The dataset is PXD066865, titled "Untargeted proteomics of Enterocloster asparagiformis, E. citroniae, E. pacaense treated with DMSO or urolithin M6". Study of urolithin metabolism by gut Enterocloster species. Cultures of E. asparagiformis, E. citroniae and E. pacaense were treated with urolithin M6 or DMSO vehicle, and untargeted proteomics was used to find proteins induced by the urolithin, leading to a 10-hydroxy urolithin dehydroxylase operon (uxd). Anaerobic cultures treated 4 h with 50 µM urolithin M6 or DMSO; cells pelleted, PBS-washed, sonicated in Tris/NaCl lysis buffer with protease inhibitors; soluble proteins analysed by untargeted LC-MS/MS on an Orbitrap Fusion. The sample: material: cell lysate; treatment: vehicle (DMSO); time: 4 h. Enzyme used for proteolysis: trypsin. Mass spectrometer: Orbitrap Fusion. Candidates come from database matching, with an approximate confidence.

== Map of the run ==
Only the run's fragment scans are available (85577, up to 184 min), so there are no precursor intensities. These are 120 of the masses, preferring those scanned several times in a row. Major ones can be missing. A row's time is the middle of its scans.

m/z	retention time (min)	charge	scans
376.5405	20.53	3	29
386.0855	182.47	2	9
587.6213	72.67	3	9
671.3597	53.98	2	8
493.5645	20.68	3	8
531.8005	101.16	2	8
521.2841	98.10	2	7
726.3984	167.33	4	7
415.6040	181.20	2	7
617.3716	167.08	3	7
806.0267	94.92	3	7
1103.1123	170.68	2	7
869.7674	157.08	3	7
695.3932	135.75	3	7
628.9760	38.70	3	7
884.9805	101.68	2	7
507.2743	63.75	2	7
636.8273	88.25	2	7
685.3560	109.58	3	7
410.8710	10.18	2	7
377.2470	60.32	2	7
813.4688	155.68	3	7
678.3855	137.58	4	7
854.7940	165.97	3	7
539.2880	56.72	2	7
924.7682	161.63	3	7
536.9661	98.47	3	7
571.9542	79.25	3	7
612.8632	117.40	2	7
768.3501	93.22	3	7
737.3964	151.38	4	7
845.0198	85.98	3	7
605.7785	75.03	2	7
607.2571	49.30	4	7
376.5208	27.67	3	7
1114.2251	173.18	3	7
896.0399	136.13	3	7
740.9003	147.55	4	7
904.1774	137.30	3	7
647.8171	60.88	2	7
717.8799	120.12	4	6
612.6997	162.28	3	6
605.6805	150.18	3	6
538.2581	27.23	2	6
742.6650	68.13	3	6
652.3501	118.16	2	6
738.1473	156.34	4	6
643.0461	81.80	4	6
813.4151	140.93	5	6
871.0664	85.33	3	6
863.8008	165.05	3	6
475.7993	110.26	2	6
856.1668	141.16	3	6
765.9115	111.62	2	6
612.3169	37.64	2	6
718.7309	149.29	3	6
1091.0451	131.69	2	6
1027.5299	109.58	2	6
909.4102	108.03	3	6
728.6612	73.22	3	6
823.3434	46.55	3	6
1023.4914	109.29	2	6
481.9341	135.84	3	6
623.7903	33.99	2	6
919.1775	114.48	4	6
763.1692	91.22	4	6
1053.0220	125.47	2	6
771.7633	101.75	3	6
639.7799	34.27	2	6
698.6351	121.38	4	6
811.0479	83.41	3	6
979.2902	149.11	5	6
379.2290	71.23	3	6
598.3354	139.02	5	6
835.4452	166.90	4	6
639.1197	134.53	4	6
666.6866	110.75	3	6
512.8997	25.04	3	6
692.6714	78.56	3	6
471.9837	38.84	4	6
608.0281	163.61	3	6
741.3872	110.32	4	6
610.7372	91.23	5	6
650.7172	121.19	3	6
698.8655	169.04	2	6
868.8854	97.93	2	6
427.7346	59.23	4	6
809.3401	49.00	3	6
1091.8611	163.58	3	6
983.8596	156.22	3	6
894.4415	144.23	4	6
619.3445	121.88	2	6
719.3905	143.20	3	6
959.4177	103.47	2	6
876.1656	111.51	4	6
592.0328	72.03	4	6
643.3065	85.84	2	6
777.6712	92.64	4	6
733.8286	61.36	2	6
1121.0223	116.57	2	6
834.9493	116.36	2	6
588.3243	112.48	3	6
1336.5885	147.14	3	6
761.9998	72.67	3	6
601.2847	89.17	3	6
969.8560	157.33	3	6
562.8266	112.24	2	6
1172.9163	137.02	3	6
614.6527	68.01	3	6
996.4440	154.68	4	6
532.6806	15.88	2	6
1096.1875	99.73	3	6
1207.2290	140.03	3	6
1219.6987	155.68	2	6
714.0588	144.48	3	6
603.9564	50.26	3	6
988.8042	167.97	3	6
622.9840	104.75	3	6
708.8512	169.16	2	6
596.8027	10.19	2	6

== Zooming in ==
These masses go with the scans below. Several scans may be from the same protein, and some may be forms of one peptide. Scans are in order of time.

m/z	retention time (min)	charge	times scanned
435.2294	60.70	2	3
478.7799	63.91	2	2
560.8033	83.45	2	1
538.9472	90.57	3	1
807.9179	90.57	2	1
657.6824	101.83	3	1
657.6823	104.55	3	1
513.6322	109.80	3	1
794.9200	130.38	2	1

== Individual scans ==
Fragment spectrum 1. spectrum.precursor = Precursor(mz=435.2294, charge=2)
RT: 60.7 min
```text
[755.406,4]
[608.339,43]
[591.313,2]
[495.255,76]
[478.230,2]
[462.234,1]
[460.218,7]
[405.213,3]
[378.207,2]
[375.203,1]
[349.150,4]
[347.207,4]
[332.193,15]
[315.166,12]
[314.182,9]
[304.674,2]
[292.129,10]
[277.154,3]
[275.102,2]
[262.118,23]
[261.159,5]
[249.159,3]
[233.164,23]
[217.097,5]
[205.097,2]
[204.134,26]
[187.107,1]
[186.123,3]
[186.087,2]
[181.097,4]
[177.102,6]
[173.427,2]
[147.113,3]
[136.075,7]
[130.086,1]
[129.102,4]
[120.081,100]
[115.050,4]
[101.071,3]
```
Match: GGFIYQGK
Assignment confidence: 0.99
From: Large ribosomal subunit protein uL18 (rplR, A0A3E2V8X1, Enterocloster citroniae)
Peaks accounted for: 147.113: y(1), 204.134: y(2), 332.193: y(3), 495.255: y(4), 608.339: y(5), 304.674: y(5)^2+, 755.406: y(6), 378.207: y(6)^2+, 115.050: b(2), 262.118: b(3), 375.203: b(4), 129.102: y(1)-H2O, 130.086: y(1)-NH3, 186.123: y(2)-H2O, 187.107: y(2)-NH3, 314.182: y(3)-H2O, 315.166: y(3)-NH3, 478.230: y(4)-NH3, 591.313: y(5)-NH3, 347.207: a(4), 177.102: internal-GF-CO, 186.087: internal-QG, 205.097: internal-GF, 233.164: internal-FI-CO, 249.159: internal-IY-CO, 261.159: internal-FI, 277.154: internal-IY, 292.129: internal-YQ, 349.150: internal-YQG, 405.213: internal-IYQ, 462.234: internal-IYQG, 101.071: imm(Q), 120.081: imm(F), 136.075: imm(Y)

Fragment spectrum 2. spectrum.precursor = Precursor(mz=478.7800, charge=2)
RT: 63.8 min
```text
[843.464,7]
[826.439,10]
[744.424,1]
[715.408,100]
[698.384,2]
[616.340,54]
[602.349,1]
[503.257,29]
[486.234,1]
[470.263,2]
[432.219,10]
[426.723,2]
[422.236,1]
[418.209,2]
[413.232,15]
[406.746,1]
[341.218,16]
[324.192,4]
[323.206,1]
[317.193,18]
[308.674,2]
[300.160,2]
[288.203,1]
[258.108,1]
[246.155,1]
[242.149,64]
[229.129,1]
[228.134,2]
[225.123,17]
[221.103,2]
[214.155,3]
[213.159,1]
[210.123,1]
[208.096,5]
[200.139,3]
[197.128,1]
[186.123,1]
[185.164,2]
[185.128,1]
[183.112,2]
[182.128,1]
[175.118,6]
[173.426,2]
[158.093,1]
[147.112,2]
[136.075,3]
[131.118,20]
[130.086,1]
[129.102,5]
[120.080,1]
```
Match: IQVLADAAR
Assignment confidence: 0.99
From: Large ribosomal subunit protein uL18 (rplR, A0A3E2V8X1, Enterocloster citroniae)
Peaks accounted for: 175.118: y(1), 246.155: y(2), 317.193: y(3), 432.219: y(4), 503.257: y(5), 616.340: y(6), 308.674: y(6)^2+, 715.408: y(7), 843.464: y(8), 422.236: y(8)^2+, 242.149: b(2), 341.218: b(3), 158.093: y(1)-NH3, 229.129: y(2)-NH3, 486.234: y(5)-NH3, 300.160: y(6)-NH3^2+, 698.384: y(7)-NH3, 826.439: y(8)-NH3, 413.232: y(8)-H2O^2+, 225.123: b(2)-NH3, 323.206: b(3)-H2O, 324.192: b(3)-NH3, 214.155: a(2), 470.263: parent-NH3^2+, 185.128: internal-LA, 185.164: internal-VL-CO, 200.139: internal-QV-CO, 213.159: internal-VL, 228.134: internal-QV, 258.108: internal-ADA

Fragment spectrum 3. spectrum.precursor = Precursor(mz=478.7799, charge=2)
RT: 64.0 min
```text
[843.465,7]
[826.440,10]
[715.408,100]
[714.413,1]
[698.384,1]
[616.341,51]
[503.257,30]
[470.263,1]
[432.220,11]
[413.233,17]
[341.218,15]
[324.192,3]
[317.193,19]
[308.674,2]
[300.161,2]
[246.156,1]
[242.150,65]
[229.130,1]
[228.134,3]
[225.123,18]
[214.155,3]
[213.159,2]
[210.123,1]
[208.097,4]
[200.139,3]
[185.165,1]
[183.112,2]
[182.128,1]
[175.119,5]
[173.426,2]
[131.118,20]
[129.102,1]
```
Same precursor as scan 2 and at about the same time. Shared peaks include that scan's y(2), y(3), y(4), y(5), y(6), y(6)^2+, y(7) and y(8).
Match: IQVLADAAR
Assignment confidence: 0.99
From: Large ribosomal subunit protein uL18 (rplR, A0A3E2V8X1, Enterocloster citroniae)
Peaks accounted for: 175.119: y(1), 246.156: y(2), 317.193: y(3), 432.220: y(4), 503.257: y(5), 616.341: y(6), 308.674: y(6)^2+, 715.408: y(7), 843.465: y(8), 242.150: b(2), 341.218: b(3), 229.130: y(2)-NH3, 300.161: y(6)-NH3^2+, 698.384: y(7)-NH3, 826.440: y(8)-NH3, 413.233: y(8)-H2O^2+, 225.123: b(2)-NH3, 324.192: b(3)-NH3, 214.155: a(2), 470.263: parent-NH3^2+, 185.165: internal-VL-CO, 200.139: internal-QV-CO, 213.159: internal-VL, 228.134: internal-QV

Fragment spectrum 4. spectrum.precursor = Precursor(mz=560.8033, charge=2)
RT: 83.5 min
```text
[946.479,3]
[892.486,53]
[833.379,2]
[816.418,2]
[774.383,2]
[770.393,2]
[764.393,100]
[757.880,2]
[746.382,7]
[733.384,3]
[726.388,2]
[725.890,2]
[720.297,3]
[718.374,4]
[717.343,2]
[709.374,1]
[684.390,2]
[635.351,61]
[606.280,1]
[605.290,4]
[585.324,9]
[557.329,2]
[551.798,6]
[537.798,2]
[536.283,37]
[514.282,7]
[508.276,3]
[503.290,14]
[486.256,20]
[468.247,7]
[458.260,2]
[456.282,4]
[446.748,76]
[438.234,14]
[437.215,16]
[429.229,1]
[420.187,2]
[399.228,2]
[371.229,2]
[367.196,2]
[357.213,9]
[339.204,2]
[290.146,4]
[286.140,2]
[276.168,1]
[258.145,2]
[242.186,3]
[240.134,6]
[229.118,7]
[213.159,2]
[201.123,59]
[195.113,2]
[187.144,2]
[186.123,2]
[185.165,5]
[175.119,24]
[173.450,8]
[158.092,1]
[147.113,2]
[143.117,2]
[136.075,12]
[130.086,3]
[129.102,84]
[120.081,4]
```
Match: no reliable match

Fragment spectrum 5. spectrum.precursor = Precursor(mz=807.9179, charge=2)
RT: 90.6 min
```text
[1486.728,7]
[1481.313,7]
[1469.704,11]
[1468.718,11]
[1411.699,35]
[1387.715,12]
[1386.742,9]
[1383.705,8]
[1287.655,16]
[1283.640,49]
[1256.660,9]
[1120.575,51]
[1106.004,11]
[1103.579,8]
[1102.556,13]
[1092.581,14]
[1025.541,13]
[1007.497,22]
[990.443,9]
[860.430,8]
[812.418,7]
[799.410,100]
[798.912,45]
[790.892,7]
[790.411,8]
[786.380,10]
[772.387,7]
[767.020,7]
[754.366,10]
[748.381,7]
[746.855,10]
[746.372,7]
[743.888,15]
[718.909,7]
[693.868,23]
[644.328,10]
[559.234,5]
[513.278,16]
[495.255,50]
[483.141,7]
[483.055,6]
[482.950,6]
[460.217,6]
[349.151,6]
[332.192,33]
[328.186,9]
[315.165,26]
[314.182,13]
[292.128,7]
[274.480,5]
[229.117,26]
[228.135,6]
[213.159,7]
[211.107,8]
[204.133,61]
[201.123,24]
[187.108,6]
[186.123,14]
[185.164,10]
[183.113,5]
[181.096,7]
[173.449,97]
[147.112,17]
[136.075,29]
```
Relative to scan 1, this peptide measures about 745.38 Da heavier. Shared peaks include scan 1's y(1), y(2), y(3) and y(4). Shifted by that mass: scan 1's b(2) to 860.430 (b(8) here), b(3) to 1007.497 (b(9) here), b(4) to 1120.575 (b(10) here).
Match: EVVFDRGGFIYQGK
Assignment confidence: 0.99
From: Large ribosomal subunit protein uL18 (rplR, A0A3E2V8X1, Enterocloster citroniae)
Peaks accounted for: 147.112: y(1), 204.133: y(2), 332.192: y(3), 495.255: y(4), 812.418: y(7), 1025.541: y(9), 513.278: y(9)^2+, 1287.655: y(11), 644.328: y(11)^2+, 693.868: y(12)^2+, 229.117: b(2), 328.186: b(3), 746.372: b(6), 860.430: b(8), 1007.497: b(9), 1120.575: b(10), 1283.640: b(11), 1411.699: b(12), 1468.718: b(13), 186.123: y(2)-H2O, 187.108: y(2)-NH3, 314.182: y(3)-H2O, 315.165: y(3)-NH3, 211.107: b(2)-H2O, 786.380: b(7)-NH3, 1102.556: b(10)-H2O, 201.123: a(2), 1092.581: a(10), 1383.705: a(12), 798.912: parent-H2O^2+, 799.410: parent-NH3^2+, 292.128: internal-YQ, 349.151: internal-YQG, 136.075: imm(Y)

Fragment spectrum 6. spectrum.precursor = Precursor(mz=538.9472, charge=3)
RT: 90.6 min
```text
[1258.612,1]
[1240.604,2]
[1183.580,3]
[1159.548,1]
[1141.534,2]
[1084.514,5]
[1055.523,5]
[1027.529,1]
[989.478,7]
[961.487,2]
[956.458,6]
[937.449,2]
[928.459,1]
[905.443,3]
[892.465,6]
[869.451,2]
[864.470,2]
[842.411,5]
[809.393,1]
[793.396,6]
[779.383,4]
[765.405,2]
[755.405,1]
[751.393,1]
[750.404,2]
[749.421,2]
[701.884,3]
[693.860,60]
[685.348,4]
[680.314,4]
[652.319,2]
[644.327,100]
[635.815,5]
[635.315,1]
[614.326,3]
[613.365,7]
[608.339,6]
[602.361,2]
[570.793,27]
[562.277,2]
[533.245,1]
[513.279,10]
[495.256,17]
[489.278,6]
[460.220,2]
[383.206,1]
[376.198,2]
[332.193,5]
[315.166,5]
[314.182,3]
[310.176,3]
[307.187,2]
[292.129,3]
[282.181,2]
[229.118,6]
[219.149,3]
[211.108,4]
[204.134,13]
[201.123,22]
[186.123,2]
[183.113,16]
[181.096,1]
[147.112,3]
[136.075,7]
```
The same neutral mass as scan 5, in a different charge state and at about the same time. Shared peaks include scan 5's b(2), y(1), y(2), y(3), y(4), y(9)^2+, y(11)^2+ and y(12)^2+.
Match: EVVFDRGGFIYQGK
Assignment confidence: 0.99
From: Large ribosomal subunit protein uL18 (rplR, A0A3E2V8X1, Enterocloster citroniae)
Peaks accounted for: 147.112: y(1), 204.134: y(2), 332.193: y(3), 495.256: y(4), 608.339: y(5), 755.405: y(6), 869.451: y(8), 513.279: y(9)^2+, 570.793: y(10)^2+, 644.327: y(11)^2+, 693.860: y(12)^2+, 229.118: b(2), 186.123: y(2)-H2O, 314.182: y(3)-H2O, 315.166: y(3)-NH3, 562.277: y(10)-NH3^2+, 635.315: y(11)-H2O^2+, 635.815: y(11)-NH3^2+, 685.348: y(12)-NH3^2+, 211.108: b(2)-H2O, 310.176: b(3)-H2O, 842.411: b(8)-H2O, 989.478: b(9)-H2O, 201.123: a(2), 292.129: internal-YQ, 136.075: imm(Y)

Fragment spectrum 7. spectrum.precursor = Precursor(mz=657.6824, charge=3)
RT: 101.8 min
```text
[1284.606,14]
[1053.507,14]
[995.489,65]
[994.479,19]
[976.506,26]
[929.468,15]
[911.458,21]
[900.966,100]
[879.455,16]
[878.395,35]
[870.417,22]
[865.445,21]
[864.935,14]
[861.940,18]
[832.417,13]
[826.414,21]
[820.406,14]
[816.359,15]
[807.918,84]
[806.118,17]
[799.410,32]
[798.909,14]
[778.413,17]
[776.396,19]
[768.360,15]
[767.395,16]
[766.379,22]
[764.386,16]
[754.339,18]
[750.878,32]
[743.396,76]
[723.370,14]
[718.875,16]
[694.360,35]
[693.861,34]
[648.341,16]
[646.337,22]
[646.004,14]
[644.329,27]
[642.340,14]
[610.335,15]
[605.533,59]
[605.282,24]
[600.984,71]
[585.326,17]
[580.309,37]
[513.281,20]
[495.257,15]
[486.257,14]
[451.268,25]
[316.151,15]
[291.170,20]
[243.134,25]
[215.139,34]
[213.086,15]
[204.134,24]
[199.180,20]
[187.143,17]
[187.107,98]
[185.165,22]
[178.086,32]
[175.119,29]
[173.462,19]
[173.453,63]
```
Against scan 5, the neutral mass is about 356.20 Da heavier. Recurring here: that scan's y(2), y(4), y(9)^2+, y(11)^2+ and y(12)^2+. Moved by the same mass: scan 5's b(2) to 585.326 (b(5) here).
Match: GIK(cm)EVVFDRGGFIYQGK
Assignment confidence: 0.75
From: Large ribosomal subunit protein uL18 (rplR, A0A3E2V8X1, Enterocloster citroniae), if the peptide is right
Peaks accounted for: 204.134: y(2), 495.257: y(4), 513.281: y(9)^2+, 644.329: y(11)^2+, 693.861: y(12)^2+, 743.396: y(13)^2+, 807.918: y(14)^2+, 900.966: y(15)^2+, 600.984: y(15)^3+, 486.257: b(4), 585.326: b(5), 580.309: b(10)^2+, 187.107: y(2)-NH3, 798.909: y(14)-H2O^2+, 799.410: y(14)-NH3^2+, 929.468: b(8)-NH3, 694.360: y(12)^2+ isotope

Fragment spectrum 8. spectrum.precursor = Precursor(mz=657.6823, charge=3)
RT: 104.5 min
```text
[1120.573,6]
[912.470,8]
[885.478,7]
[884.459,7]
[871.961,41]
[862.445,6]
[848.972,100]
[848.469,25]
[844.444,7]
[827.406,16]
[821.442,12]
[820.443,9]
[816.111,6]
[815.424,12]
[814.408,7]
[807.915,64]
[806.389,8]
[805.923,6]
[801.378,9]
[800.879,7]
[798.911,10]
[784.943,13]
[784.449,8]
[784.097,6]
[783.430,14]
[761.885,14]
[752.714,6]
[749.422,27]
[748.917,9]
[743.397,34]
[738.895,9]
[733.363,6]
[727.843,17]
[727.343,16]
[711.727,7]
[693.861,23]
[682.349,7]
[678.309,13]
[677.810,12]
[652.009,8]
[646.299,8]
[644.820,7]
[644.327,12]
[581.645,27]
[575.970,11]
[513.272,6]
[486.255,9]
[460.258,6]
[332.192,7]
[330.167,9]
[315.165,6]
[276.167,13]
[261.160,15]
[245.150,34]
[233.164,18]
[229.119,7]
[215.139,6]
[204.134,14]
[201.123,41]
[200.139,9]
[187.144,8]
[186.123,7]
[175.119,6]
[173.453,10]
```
Match: unassigned

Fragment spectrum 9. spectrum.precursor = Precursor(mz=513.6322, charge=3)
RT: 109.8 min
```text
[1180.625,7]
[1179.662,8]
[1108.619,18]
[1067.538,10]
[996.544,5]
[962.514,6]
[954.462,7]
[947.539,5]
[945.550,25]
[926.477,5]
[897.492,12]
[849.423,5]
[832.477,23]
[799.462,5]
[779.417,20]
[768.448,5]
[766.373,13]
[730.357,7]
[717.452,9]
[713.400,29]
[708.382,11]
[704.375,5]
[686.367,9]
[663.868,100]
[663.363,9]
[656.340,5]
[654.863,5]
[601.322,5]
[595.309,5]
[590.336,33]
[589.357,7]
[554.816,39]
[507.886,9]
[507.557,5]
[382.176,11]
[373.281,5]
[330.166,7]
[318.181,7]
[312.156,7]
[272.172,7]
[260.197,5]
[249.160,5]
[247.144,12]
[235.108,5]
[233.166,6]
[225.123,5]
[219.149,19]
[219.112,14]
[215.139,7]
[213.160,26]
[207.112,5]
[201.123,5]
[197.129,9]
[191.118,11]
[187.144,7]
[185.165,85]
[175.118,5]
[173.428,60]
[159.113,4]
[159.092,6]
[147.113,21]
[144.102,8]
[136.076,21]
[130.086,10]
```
Match: IVFAYLDKTDLIK
Assignment confidence: 0.99
From: MBL fold metallo-hydrolase (GPL26_25780, A0AA41FKC6, Enterocloster citroniae)
Peaks accounted for: 147.113: y(1), 260.197: y(2), 373.281: y(3), 187.144: y(3)^2+, 589.357: y(5), 717.452: y(6), 832.477: y(7), 1108.619: y(9), 554.816: y(9)^2+, 1179.662: y(10), 590.336: y(10)^2+, 663.868: y(11)^2+, 713.400: y(12)^2+, 213.160: b(2), 130.086: y(1)-NH3, 654.863: y(11)-H2O^2+, 185.165: a(2), 191.118: internal-FA-CO, 207.112: internal-AY-CO, 219.112: internal-FA, 219.149: internal-VF-CO, 235.108: internal-AY, 247.144: internal-VF, 312.156: internal-TDL-H2O, 318.181: internal-VFA, 330.166: internal-TDL, 382.176: internal-FAY, 136.076: imm(Y)

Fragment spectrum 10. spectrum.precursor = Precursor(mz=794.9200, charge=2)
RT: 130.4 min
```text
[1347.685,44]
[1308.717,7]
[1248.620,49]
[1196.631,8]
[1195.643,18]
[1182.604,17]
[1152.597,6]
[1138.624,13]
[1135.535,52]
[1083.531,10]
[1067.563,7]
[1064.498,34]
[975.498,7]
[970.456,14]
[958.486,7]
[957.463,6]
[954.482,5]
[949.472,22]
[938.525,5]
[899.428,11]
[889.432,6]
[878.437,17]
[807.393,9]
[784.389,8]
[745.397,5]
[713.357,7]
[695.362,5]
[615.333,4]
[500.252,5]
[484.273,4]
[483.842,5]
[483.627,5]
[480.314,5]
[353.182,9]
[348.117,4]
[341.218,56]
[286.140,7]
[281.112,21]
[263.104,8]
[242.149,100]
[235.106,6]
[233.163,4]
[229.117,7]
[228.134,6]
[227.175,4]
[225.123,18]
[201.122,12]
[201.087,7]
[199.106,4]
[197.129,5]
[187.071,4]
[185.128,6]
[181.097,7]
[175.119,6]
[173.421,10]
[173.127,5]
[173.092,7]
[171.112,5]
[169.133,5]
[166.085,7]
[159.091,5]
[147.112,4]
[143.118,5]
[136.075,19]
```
Relative to scan 2, this peptide measures about 632.28 Da heavier. Shared peaks include scan 2's b(2) and b(3). Moved by the same mass: that scan's y(1) to 807.393 (y(7) here), y(2) to 878.437 (y(8) here), y(3) to 949.472 (y(9) here), y(4) to 1064.498 (y(10) here), y(5) to 1135.535 (y(11) here).
Match: IQVLADAAREAGLDF
Assignment confidence: 0.99
From: Large ribosomal subunit protein uL18 (rplR, A0A3E2V8X1, Enterocloster citroniae)
Peaks accounted for: 166.085: y(1), 281.112: y(2), 807.393: y(7), 878.437: y(8), 949.472: y(9), 1064.498: y(10), 1135.535: y(11), 1248.620: y(12), 1347.685: y(13), 242.149: b(2), 341.218: b(3), 1138.624: b(11), 1195.643: b(12), 1308.717: b(13), 263.104: y(2)-H2O, 225.123: b(2)-NH3, 143.118: internal-GL-CO, 171.112: internal-GL, 173.092: internal-EA-CO, 185.128: internal-LA, 187.071: internal-AD, 201.087: internal-EA, 201.122: internal-LD-CO, 228.134: internal-QV, 229.117: internal-LD, 286.140: internal-GLD

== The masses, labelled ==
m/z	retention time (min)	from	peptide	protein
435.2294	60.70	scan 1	GGFIYQGK	rplR
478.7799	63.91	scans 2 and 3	IQVLADAAR	rplR
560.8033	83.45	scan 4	no label	-
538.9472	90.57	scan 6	EVVFDRGGFIYQGK	rplR
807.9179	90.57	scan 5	EVVFDRGGFIYQGK	rplR
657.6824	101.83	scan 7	GIK(cm)EVVFDRGGFIYQGK (uncertain)	rplR, if the peptide is right
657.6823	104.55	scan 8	no label	-
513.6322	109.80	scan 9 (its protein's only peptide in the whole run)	IVFAYLDKTDLIK	MBL fold metallo-hydrolase (A0AA41FKC6) (rests on one peptide)
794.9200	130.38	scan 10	IQVLADAAREAGLDF	rplR

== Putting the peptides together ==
- Scans 1, 2, 3, 5, 6 and 10: 4 peptides of Large ribosomal subunit protein uL18 (rplR, A0A3E2V8X1, Enterocloster citroniae). These scans cover residues 94-122 of its 122 residues. Scan 7 may belong here too.